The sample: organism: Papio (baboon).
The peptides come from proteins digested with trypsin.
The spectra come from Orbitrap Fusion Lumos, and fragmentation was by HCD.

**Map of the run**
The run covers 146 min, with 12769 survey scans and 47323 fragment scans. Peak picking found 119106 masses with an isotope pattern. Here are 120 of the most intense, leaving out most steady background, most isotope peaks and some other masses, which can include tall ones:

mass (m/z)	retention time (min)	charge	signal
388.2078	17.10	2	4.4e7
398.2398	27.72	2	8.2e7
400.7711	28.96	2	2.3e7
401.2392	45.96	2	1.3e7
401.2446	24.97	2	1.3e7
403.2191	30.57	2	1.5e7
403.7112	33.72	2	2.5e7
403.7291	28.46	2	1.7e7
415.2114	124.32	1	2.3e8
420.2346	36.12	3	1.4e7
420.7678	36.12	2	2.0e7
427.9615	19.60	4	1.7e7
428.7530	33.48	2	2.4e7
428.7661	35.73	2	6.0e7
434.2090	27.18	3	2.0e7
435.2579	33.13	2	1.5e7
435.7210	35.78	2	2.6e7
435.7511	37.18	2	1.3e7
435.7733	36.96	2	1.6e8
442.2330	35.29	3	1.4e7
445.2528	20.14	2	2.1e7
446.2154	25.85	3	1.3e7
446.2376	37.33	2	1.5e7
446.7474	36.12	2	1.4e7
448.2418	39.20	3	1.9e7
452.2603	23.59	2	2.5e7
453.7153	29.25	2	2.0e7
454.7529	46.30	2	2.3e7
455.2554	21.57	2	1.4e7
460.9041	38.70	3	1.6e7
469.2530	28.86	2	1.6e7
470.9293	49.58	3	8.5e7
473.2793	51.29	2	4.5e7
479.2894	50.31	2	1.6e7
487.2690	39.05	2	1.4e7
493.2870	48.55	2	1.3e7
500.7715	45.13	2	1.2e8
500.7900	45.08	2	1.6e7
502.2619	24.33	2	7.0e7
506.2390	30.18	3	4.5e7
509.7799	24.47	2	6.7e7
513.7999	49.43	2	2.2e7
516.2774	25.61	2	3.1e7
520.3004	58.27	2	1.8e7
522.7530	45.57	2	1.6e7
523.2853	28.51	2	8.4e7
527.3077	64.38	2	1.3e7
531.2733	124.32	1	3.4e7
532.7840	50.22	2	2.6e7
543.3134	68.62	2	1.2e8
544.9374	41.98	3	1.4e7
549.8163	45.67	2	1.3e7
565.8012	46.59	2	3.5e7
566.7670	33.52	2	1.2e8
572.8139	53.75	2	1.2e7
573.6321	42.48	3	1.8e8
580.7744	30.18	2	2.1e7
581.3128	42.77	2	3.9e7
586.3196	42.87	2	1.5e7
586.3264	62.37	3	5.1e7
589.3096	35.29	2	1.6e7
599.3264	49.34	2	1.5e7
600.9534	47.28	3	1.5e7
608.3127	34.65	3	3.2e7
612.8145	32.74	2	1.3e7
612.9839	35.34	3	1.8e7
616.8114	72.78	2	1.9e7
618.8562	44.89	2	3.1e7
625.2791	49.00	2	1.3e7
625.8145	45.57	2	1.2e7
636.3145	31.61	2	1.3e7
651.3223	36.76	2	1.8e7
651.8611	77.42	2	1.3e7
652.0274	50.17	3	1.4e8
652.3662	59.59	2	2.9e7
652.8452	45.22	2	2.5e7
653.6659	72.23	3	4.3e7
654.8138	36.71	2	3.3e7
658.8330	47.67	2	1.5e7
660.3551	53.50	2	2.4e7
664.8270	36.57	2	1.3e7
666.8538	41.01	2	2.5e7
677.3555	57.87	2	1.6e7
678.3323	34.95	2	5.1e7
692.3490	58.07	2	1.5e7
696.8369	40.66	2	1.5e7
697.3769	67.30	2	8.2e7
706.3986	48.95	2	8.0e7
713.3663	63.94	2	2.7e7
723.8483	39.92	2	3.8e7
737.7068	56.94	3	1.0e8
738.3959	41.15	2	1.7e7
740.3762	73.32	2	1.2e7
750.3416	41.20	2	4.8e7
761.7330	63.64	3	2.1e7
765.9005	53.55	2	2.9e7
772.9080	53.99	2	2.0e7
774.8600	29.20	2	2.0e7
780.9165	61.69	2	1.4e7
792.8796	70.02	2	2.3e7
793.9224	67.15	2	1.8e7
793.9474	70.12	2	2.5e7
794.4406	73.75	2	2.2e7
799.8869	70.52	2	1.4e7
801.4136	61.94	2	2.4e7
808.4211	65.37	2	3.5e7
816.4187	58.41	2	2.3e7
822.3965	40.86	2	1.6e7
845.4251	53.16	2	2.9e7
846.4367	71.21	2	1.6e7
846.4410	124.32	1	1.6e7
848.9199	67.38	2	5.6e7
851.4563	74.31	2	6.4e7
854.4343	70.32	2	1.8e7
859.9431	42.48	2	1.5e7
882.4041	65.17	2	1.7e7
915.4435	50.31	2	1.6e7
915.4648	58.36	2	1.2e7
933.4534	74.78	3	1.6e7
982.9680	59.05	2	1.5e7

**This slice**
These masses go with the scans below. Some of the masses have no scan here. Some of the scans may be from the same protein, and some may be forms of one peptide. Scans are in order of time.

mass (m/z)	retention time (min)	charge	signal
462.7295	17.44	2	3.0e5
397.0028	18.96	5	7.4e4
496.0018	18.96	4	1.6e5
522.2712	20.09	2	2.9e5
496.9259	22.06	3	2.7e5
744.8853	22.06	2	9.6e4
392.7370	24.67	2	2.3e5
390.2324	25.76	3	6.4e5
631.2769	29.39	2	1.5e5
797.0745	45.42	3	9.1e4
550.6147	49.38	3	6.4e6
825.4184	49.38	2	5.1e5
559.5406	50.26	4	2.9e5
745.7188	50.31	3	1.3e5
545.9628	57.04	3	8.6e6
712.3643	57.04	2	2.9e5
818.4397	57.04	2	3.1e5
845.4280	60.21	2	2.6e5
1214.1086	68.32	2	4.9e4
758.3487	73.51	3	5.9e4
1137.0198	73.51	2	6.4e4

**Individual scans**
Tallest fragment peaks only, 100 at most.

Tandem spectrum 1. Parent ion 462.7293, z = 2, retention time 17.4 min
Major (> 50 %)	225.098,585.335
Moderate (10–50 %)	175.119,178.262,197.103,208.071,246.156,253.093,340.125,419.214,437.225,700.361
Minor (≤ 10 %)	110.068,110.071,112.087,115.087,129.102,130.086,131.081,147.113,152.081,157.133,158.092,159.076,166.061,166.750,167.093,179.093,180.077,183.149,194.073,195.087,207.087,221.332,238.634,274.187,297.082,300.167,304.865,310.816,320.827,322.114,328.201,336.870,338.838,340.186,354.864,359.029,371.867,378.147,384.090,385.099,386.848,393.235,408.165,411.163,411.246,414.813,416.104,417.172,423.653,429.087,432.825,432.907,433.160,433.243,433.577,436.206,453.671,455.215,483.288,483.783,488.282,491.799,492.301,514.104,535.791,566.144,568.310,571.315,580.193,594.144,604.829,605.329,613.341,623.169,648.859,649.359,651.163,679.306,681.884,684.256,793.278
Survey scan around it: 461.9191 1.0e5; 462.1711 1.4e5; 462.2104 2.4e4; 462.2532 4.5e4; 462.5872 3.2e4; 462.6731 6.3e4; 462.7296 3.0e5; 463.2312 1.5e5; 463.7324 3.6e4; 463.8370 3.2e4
Peaks accounted for: 175.119 [y1+], 246.156 [y2+], 488.282 [y4+], 585.335 [y5+], 700.361 [y6+], 419.214 [y7++], 225.098 [b2+], 340.125 [b3+], 679.306 [b6+], 158.092 [y1-NH3+], 568.310 [y5-NH3+], 207.087 [b2-H2O+], 322.114 [b3-H2O+], 197.103 [a2+], 253.093 [int. HD], 340.186 [int. PIE], 455.215 [int. DPIE], 110.071 [imm. H], 112.087 [imm. R-NH3]
Possible sequences:
1. SHDPIEAR, probability 0.99

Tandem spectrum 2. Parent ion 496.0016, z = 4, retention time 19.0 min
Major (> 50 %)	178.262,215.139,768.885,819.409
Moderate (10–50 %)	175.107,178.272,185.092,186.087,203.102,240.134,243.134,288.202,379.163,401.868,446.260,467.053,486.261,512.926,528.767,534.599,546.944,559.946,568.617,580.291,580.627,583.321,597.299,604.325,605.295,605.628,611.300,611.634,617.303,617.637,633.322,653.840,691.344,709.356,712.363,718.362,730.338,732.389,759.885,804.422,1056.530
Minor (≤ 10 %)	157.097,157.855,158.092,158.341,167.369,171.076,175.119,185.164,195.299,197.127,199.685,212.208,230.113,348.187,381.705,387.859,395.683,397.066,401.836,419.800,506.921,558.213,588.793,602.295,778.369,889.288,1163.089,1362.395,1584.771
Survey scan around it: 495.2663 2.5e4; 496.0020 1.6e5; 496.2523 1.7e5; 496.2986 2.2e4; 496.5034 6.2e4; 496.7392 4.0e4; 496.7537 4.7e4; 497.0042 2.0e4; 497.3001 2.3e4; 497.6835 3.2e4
Peaks accounted for: 175.107 [y3++], 446.260 [y4+], 583.321 [y5+], 712.363 [y6+], 1056.530 [y9+], 528.767 [y9++], 597.299 [y10++], 653.840 [y11++], 718.362 [y12++], 768.885 [y13++], 512.926 [y13+++], 819.409 [y14++], 580.291 [y15+++], 243.134 [b2+], 709.356 [y12-H2O++], 759.885 [y13-H2O++], 215.139 [a2+], 185.092 [int. TT-H2O], 203.102 [int. TT], 580.627 [y15+++ isotope]
Possible sequences:
1. IETTTEIHSEKEHPTTK, probability 0.99

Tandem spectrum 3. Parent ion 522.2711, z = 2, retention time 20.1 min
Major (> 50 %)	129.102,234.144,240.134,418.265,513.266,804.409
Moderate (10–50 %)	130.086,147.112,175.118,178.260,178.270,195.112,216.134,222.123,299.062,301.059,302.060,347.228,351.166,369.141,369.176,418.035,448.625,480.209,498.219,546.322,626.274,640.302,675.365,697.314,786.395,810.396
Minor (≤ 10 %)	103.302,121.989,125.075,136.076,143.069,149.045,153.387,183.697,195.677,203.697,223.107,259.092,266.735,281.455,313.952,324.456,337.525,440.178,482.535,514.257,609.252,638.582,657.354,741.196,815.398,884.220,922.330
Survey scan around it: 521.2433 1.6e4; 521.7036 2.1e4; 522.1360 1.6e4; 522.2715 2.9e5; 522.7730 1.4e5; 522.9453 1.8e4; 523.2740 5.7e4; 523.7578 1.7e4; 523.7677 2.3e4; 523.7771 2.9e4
Peaks accounted for: 147.112 [y1+], 234.144 [y2+], 347.228 [y3+], 418.265 [y4+], 546.322 [y5+], 675.365 [y6+], 804.409 [y7+], 240.134 [b2+], 369.176 [b3+], 498.219 [b4+], 626.274 [b5+], 697.314 [b6+], 810.396 [b7+], 129.102 [y1-H2O+], 130.086 [y1-NH3+], 216.134 [y2-H2O+], 657.354 [y6-H2O+], 786.395 [y7-H2O+], 222.123 [b2-H2O+], 223.107 [b2-NH3+], 351.166 [b3-H2O+], 480.209 [b4-H2O+], 609.252 [b5-NH3+], 513.266 [precursor-H2O++], 259.092 [int. EE]
Possible sequences:
1. [Gln->pyro-Glu]-QKEEQALSK, probability 0.99

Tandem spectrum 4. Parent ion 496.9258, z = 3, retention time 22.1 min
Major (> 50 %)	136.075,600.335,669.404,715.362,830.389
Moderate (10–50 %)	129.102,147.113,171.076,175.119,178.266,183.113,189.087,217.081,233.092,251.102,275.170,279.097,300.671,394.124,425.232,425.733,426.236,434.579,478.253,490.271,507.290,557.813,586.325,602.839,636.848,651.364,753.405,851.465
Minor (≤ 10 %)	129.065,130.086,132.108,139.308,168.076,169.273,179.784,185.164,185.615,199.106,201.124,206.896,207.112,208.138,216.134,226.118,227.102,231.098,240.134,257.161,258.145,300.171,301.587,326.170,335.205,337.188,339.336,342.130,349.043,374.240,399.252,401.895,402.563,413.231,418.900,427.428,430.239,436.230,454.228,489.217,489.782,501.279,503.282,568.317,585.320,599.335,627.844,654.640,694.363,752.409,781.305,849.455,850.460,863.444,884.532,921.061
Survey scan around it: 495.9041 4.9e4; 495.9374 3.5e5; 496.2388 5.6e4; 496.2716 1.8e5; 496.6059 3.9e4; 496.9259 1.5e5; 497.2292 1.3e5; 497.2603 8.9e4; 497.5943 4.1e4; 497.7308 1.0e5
Peaks accounted for: 175.119 [y1+], 669.404 [y6+], 335.205 [y6++], 399.252 [y7++], 884.532 [y8+], 507.290 [y9++], 557.813 [y10++], 586.325 [y11++], 636.848 [y12++], 694.363 [y13++], 217.081 [b2+], 627.844 [y12-H2O++], 189.087 [a2+]
Possible sequences:
1. TDTGTESKPQGVIR, probability 0.99
Looks chimeric with: YDDPEVQK, charge 2, m/z 497.23; its peaks: 147.113 [y1+], 275.170 [y2+], 279.097 [b2+], 374.240 [y3+], 394.124 [b3+], 503.282 [y4+], 600.335 [y5+], 715.362 [y6+], 830.389 [y7+]

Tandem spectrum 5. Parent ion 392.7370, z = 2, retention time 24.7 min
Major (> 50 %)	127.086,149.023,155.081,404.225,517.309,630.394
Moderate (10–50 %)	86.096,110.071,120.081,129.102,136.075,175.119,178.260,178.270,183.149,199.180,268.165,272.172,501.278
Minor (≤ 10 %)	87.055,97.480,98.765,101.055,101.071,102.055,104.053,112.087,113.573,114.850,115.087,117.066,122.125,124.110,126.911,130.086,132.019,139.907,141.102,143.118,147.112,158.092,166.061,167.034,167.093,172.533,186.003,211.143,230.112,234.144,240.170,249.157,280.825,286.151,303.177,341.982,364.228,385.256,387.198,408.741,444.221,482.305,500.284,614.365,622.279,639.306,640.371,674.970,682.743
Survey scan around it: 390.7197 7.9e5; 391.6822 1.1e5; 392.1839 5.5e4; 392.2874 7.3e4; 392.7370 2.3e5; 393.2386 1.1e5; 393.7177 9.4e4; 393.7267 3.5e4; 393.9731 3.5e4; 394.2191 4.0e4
Peaks accounted for: 175.119 [y1+], 303.177 [y2+], 404.225 [y3+], 517.309 [y4+], 630.394 [y5+], 364.228 [y6++], 155.081 [b2+], 268.165 [b3+], 158.092 [y1-NH3+], 286.151 [y2-NH3+], 387.198 [y3-NH3+], 500.284 [y4-NH3+], 127.086 [a2+], 240.170 [a3+], 183.149 [int. PI-CO], 211.143 [int. PI], 230.112 [int. TQ], 86.096 [imm. L/I], 101.071 [imm. Q], 112.087 [imm. R-NH3]
Possible sequences:
1. GPILTQR, probability 0.99

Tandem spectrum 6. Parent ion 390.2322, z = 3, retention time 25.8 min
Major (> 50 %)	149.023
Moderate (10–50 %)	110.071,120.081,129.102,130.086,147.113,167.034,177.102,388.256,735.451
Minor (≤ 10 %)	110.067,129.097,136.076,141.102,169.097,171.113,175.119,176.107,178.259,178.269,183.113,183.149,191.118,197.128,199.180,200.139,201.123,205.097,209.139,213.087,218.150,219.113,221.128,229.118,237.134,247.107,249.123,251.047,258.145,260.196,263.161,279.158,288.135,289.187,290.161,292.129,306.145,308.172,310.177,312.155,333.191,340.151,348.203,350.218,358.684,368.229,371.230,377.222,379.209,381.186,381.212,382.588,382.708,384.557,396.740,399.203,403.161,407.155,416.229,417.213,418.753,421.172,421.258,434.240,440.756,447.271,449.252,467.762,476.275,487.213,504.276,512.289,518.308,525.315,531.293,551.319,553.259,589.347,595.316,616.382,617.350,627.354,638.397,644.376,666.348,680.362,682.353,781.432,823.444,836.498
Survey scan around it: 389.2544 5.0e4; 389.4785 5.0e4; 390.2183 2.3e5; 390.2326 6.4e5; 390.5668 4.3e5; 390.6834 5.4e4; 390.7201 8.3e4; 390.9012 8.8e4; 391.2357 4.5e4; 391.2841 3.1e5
Peaks accounted for: 147.113 [y1+], 218.150 [y2+], 289.187 [y3+], 388.256 [y4+], 525.315 [y5+], 263.161 [y5++], 638.397 [y6+], 735.451 [y7+], 368.229 [y7++], 836.498 [y8+], 418.753 [y8++], 333.191 [b3+], 434.240 [b4+], 531.293 [b5+], 644.376 [b6+], 781.432 [b7+], 440.756 [b8++], 476.275 [b9++], 129.102 [y1-H2O+], 130.086 [y1-NH3+], 200.139 [y2-H2O+], 201.123 [y2-NH3+], 371.230 [y4-NH3+], 512.289 [y10-NH3++], 169.097 [b2-NH3+], 416.229 [b4-H2O+], 417.213 [b4-NH3+], 627.354 [b6-NH3+], 382.708 [b7-NH3++], 467.762 [b9-NH3++], 616.382 [a6+], 384.557 [precursor-NH3+++], 288.135 [int. GFT-H2O], 306.145 [int. GFT], 308.172 [int. HVA], 348.203 [int. PLH], 350.218 [int. LHV], 379.209 [int. HVAA], 421.258 [int. LHVA], 447.271 [int. PLHV], 449.252 [int. TPLH], 518.308 [int. PLHVA], 589.347 [int. PLHVAA], 110.071 [imm. H], 120.081 [imm. F]
Possible sequences:
1. KGFTPLHVAAK, probability 0.99

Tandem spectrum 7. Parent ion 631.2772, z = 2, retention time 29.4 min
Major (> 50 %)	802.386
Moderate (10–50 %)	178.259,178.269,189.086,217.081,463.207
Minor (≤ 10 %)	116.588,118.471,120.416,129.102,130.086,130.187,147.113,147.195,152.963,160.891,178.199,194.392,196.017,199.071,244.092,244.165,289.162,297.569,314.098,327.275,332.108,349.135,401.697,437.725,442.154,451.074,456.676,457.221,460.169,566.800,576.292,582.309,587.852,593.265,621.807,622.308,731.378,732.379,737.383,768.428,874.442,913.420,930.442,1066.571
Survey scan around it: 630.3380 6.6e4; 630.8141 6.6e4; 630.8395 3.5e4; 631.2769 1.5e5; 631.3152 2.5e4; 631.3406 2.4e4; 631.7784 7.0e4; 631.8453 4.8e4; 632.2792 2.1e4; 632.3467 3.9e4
Peaks accounted for: 289.162 [y3+], 463.207 [y4+], 576.292 [y5+], 802.386 [y7+], 401.697 [y7++], 930.442 [y8+], 217.081 [b2+], 332.108 [b3+], 460.169 [b4+], 913.420 [y8-NH3+], 199.071 [b2-H2O+], 314.098 [b3-H2O+], 442.154 [b4-H2O+], 189.086 [a2+], 244.092 [int. DQ]
Possible sequences:
1. DTDQPEIC[Propionamide]GGR, probability 0.90

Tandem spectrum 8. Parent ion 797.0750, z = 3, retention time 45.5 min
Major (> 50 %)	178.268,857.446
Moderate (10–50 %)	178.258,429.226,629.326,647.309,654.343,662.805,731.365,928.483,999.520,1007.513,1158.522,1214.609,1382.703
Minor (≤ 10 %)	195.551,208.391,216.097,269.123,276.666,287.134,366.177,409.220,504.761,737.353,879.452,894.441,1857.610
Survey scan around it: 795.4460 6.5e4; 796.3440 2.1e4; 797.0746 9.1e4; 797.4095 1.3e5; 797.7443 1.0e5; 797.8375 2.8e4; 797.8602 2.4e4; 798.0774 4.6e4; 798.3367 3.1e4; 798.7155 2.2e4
Peaks accounted for: 647.309 [y6+], 857.446 [y8+], 429.226 [y8++], 928.483 [y9+], 999.520 [y10+], 1214.609 [y12+], 1382.703 [y14+], 654.343 [b7+], 879.452 [b9+], 1007.513 [b10+], 216.097 [int. SQ], 269.123 [int. ASQ-H2O], 287.134 [int. ASQ]
Possible sequences:
1. LPSPTSAPQQPASQAAPLTQGQ[Deamidated]GR, probability 0.45
2. LPSPTSAPQQPASQAAPLTQ[Deamidated]GQGR, probability 0.40
3. something unlisted, probability 0.15
Too few site-determining ions to place the modification firmly.

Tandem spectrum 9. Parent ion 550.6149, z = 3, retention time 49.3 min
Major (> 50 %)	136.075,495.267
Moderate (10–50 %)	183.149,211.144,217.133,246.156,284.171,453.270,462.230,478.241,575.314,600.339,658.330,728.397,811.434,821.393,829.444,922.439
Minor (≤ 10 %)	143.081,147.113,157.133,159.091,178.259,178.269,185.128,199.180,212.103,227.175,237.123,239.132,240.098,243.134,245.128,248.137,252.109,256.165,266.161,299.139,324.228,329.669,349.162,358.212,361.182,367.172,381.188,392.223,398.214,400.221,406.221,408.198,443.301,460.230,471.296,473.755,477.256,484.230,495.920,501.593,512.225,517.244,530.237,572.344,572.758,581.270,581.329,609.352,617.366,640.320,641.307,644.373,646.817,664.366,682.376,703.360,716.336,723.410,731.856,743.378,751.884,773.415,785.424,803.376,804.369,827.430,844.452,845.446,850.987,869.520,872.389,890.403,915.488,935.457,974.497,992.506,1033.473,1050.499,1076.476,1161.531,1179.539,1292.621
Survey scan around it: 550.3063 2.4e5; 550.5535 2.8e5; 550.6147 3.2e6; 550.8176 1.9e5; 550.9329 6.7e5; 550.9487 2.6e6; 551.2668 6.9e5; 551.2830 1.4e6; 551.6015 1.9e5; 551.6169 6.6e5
Peaks accounted for: 147.113 [y1+], 284.171 [y2+], 398.214 [y3+], 495.267 [y4+], 248.137 [y4++], 658.330 [y5+], 329.669 [y5++], 821.393 [y6+], 922.439 [y7+], 1050.499 [y8+], 1179.539 [y9+], 1292.621 [y10+], 646.817 [y10++], 703.360 [y11++], 751.884 [y12++], 501.593 [y12+++], 245.128 [b2+], 358.212 [b3+], 471.296 [b4+], 600.339 [b5+], 728.397 [b6+], 829.444 [b7+], 992.506 [b8+], 266.161 [y2-H2O+], 381.188 [y3-NH3+], 477.256 [y4-H2O+], 478.241 [y4-NH3+], 641.307 [y5-NH3+], 804.369 [y6-NH3+], 1033.473 [y8-NH3+], 517.244 [y8-NH3++], 1161.531 [y9-H2O+], 581.270 [y9-H2O++], 743.378 [y12-NH3++], 811.434 [b7-H2O+], 974.497 [b8-H2O+], 217.133 [a2+], 443.301 [a4+], 572.344 [a5+], 183.149 [int. PL-CO], 199.180 [int. LI-CO], 211.144 [int. PL], 212.103 [int. PN], 227.175 [int. LI], 243.134 [int. IE], 252.109 [int. NH], 324.228 [int. PLI], 349.162 [int. PNH], 453.270 [int. PLIE], 512.225 [int. YPNH], 581.329 [int. PLIEQ], 682.376 [int. PLIEQT], 136.075 [imm. Y]
Possible sequences:
1. FPLIEQTYYPNHK, probability 0.99

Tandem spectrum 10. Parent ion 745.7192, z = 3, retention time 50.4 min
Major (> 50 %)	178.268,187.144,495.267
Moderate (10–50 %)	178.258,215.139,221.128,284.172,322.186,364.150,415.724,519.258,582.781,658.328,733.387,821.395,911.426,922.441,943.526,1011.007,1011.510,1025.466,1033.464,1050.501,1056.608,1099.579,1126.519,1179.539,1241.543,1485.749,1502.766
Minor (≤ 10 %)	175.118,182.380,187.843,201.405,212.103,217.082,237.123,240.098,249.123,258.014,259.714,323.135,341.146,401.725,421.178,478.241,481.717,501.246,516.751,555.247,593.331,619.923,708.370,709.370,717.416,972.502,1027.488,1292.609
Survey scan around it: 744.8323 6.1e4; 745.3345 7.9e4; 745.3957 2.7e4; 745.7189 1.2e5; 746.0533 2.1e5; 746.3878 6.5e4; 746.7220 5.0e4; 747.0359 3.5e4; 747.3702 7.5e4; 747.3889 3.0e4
Relative to scan 9, the neutral mass is about 585.31 Da heavier. Shared peaks include scan 9's y2+, y4+, y5+, y6+, y7+, y8+ and y9+. Moved by the same mass: that scan's b3+ to 943.526 (b9+ here), b4+ to 1056.608 (b10+ here).
Peaks accounted for: 284.172 [y2+], 495.267 [y4+], 658.328 [y5+], 821.395 [y6+], 922.441 [y7+], 1050.501 [y8+], 1179.539 [y9+], 1502.766 [y12+], 1011.007 [y17++], 215.139 [b2+], 733.387 [b7+], 415.724 [b8++], 943.526 [b9+], 1056.608 [b10+], 593.331 [b11++], 478.241 [y4-NH3+], 1033.464 [y8-NH3+], 516.751 [y8-H2O++], 1485.749 [y12-NH3+], 187.144 [a2+], 212.103 [int. PN], 1011.510 [y17++ isotope]
Possible sequences:
1. TLGGEKFPLIEQTYYPNHK, probability 0.99

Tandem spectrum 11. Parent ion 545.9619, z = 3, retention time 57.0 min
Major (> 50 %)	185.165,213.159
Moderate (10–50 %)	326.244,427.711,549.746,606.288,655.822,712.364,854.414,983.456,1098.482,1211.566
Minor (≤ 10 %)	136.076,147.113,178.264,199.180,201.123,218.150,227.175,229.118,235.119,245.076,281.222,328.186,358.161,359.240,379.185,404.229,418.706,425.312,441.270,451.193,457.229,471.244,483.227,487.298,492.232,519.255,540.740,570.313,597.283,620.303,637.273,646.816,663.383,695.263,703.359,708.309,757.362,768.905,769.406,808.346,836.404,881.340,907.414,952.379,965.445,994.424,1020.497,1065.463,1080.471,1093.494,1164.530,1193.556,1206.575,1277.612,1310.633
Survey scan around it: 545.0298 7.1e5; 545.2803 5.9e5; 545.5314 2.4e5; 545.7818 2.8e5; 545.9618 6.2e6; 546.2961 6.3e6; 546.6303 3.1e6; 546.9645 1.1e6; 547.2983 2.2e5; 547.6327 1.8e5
Peaks accounted for: 147.113 [y1+], 218.150 [y2+], 404.229 [y3+], 519.255 [y4+], 620.303 [y5+], 757.362 [y6+], 379.185 [y6++], 854.414 [y7+], 427.711 [y7++], 983.456 [y8+], 492.232 [y8++], 1098.482 [y9+], 549.746 [y9++], 1211.566 [y10+], 606.288 [y10++], 1310.633 [y11+], 655.822 [y11++], 712.364 [y12++], 768.905 [y13++], 213.159 [b2+], 326.244 [b3+], 425.312 [b4+], 201.123 [y2-NH3+], 836.404 [y7-H2O+], 418.706 [y7-H2O++], 965.445 [y8-H2O+], 483.227 [y8-H2O++], 1080.471 [y9-H2O+], 540.740 [y9-H2O++], 1193.556 [y10-H2O+], 597.283 [y10-H2O++], 646.816 [y11-H2O++], 703.359 [y12-H2O++], 185.165 [a2+], 199.180 [int. LL-CO], 227.175 [int. LL], 229.118 [int. ID], 235.119 [int. PH], 245.076 [int. DE], 328.186 [int. VID], 358.161 [int. IDE], 441.270 [int. LVID], 451.193 [int. PHTD], 457.229 [int. VIDE], 637.273 [int. PHTDW], 708.309 [int. PHTDWA], 769.406 [y13++ isotope]
Possible sequences:
1. VLLVIDEPHTDWAK, probability 0.99

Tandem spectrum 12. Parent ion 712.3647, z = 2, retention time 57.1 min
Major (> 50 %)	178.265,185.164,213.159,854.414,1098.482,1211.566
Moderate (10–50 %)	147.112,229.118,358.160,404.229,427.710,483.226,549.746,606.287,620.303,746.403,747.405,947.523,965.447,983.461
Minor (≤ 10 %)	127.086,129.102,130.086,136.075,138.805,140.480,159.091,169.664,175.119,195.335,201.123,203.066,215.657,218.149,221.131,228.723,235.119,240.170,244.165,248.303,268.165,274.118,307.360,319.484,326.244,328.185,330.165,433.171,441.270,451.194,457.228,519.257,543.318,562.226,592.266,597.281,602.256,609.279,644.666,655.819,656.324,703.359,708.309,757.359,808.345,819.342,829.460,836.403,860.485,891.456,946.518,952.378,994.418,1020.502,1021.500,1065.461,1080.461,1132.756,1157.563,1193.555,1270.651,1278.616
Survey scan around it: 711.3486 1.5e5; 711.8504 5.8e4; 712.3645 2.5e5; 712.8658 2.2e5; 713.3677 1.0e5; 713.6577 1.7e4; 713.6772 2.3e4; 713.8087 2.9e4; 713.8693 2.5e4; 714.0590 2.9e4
Relative to scan 11, this peptide measures about 212.15 Da lighter. The two peak together, so the shorter may have broken off the longer in the ion source. The peaks in common include scan 11's y7+, y7++, y8+, y9+, y9++, y10+, y10++ and y11++. Shifted by that mass: scan 11's b4+ to 213.159 (b2+ here).
Peaks accounted for: 147.112 [y1+], 218.149 [y2+], 404.229 [y3+], 519.257 [y4+], 620.303 [y5+], 757.359 [y6+], 854.414 [y7+], 427.710 [y7++], 983.461 [y8+], 1098.482 [y9+], 549.746 [y9++], 1211.566 [y10+], 606.287 [y10++], 655.819 [y11++], 213.159 [b2+], 326.244 [b3+], 441.270 [b4+], 1020.502 [b9+], 129.102 [y1-H2O+], 130.086 [y1-NH3+], 201.123 [y2-NH3+], 836.403 [y7-H2O+], 965.447 [y8-H2O+], 483.226 [y8-H2O++], 1193.555 [y10-H2O+], 597.281 [y10-H2O++], 185.164 [a2+], 703.359 [precursor-H2O++], 229.118 [int. ID], 235.119 [int. PH], 328.185 [int. VID], 358.160 [int. IDE], 451.194 [int. PHTD], 457.228 [int. VIDE], 708.309 [int. PHTDWA], 159.091 [imm. W], 656.324 [y11++ isotope], 1021.500 [b9+ isotope]
Possible sequences:
1. LVIDEPHTDWAK, probability 0.99

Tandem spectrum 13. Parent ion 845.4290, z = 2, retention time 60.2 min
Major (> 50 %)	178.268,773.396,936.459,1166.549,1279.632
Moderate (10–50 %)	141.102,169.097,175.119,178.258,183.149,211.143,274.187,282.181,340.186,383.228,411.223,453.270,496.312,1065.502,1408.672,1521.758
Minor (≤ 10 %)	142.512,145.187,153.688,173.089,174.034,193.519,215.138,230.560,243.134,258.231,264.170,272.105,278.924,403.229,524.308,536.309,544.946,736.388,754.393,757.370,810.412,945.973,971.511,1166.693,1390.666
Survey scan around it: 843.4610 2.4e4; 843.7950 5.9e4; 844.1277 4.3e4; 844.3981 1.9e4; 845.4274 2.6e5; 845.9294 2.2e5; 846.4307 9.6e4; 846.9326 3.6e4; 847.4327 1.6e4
Peaks accounted for: 175.119 [y1+], 274.187 [y2+], 403.229 [y3+], 773.396 [y6+], 936.459 [y7+], 1065.502 [y8+], 1166.549 [y9+], 1279.632 [y10+], 1408.672 [y11+], 1521.758 [y12+], 169.097 [b2+], 282.181 [b3+], 411.223 [b4+], 524.308 [b5+], 754.393 [b7+], 1390.666 [y11-H2O+], 264.170 [b3-H2O+], 736.388 [b7-H2O+], 141.102 [a2+], 383.228 [a4+], 496.312 [a5+], 183.149 [int. PL-CO], 211.143 [int. PL], 215.138 [int. IT], 243.134 [int. LE], 272.105 [int. PC[Propionamide]], 340.186 [int. PLE], 453.270 [int. PLEI]
Possible sequences:
1. APLEITEYPC[Propionamide]VEVR, probability 0.70
2. something unlisted, probability 0.30

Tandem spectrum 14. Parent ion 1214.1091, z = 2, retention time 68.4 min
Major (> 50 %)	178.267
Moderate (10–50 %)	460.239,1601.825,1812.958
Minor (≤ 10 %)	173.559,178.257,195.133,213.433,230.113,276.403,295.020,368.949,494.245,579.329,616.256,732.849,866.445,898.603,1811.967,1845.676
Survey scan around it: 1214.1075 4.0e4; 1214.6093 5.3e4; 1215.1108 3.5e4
Peaks accounted for: 460.239 [y4+], 1601.825 [y15+], 1811.967 [y17+], 616.256 [b7+], 230.113 [a3+], 1812.958 [y17+ isotope]
Possible sequences:
1. EGATGAEPLPLETSTESLALPESK, probability 0.60
2. something unlisted, probability 0.40

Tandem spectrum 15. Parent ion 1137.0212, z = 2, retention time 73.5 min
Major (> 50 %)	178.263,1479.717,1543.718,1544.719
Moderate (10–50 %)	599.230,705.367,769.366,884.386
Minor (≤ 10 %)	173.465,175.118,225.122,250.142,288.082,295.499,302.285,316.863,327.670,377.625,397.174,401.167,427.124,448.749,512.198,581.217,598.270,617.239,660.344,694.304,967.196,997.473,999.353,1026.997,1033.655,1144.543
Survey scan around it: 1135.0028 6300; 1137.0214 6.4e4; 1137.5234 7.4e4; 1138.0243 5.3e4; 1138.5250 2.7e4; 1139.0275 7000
Peaks accounted for: 175.118 [y1+], 769.366 [y6+], 884.386 [y7+], 997.473 [y8+], 1144.543 [y9+], 1543.718 [y13+], 617.239 [b6+], 705.367 [y6-CH4SO+], 1479.717 [y13-CH4SO+], 225.122 [b2-H2O+], 397.174 [b4-H2O+], 512.198 [b5-H2O+], 599.230 [b6-H2O+], 288.082 [int. GDD], 401.167 [int. LGDD], 1544.719 [y13+ isotope]
Possible sequences:
1. ELGDDSLPSSQFLDGM[Oxidation]NYLR, probability 0.90

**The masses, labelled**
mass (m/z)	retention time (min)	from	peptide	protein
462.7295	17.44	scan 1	SHDPIEAR	ANK2
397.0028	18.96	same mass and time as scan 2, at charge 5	IETTTEIHSEKEHPTTK	ANK2
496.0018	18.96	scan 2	IETTTEIHSEKEHPTTK	ANK2
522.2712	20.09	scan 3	[Gln->pyro-Glu]-QKEEQALSK	ANK2
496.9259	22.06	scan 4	TDTGTESKPQGVIR	ANK2
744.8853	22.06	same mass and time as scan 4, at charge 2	TDTGTESKPQGVIR	ANK2
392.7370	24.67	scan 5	GPILTQR	ANK2
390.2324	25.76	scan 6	KGFTPLHVAAK	ANK2
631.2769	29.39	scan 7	DTDQPEIC[Propionamide]GGR	ANK2
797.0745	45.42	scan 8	LPSPTSAPQQPASQAAPLTQGQ[Deamidated]GR (site uncertain)	SYN1
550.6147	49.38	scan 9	FPLIEQTYYPNHK	SYN2
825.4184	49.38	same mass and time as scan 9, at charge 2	FPLIEQTYYPNHK	SYN2
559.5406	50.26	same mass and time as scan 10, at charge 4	TLGGEKFPLIEQTYYPNHK	SYN2
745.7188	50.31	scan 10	TLGGEKFPLIEQTYYPNHK	SYN2
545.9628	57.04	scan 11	VLLVIDEPHTDWAK	SYN1
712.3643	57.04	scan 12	LVIDEPHTDWAK	SYN1
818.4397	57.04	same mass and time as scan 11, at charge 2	VLLVIDEPHTDWAK	SYN1
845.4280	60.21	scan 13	APLEITEYPC[Propionamide]VEVR (uncertain)	ANK2, if the peptide is right
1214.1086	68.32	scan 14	EGATGAEPLPLETSTESLALPESK (uncertain)	ANK2, if the peptide is right
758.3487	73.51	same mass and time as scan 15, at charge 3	ELGDDSLPSSQFLDGM[Oxidation]NYLR	ANK2
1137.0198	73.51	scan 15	ELGDDSLPSSQFLDGM[Oxidation]NYLR	ANK2

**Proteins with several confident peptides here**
- Scans 1, 2, 3, 4, 5, 6, 7 and 15: 8 peptides of Ankyrin 2 (ANK2, A0A2I3MZ30, Papio anubis). These scans cover residues 577-587, 884-903, 1363-1370, 2042-2048, 2275-2291, 2399-2412, 2773-2783 and 3701-3709 of its 4144 residues. Scans 13 and 14 may belong here too.
- Scans 8, 11 and 12: 3 peptides of Synapsin-1 (SYN1, A0A096NAC9, Papio anubis). These scans cover residues 115-128 and 508-531 of its 705 residues.
- Scans 9 and 10: 2 peptides of Synapsin-2 (SYN2, A0A096MUZ6, Papio anubis). These scans cover residues 240-258 of its 584 residues.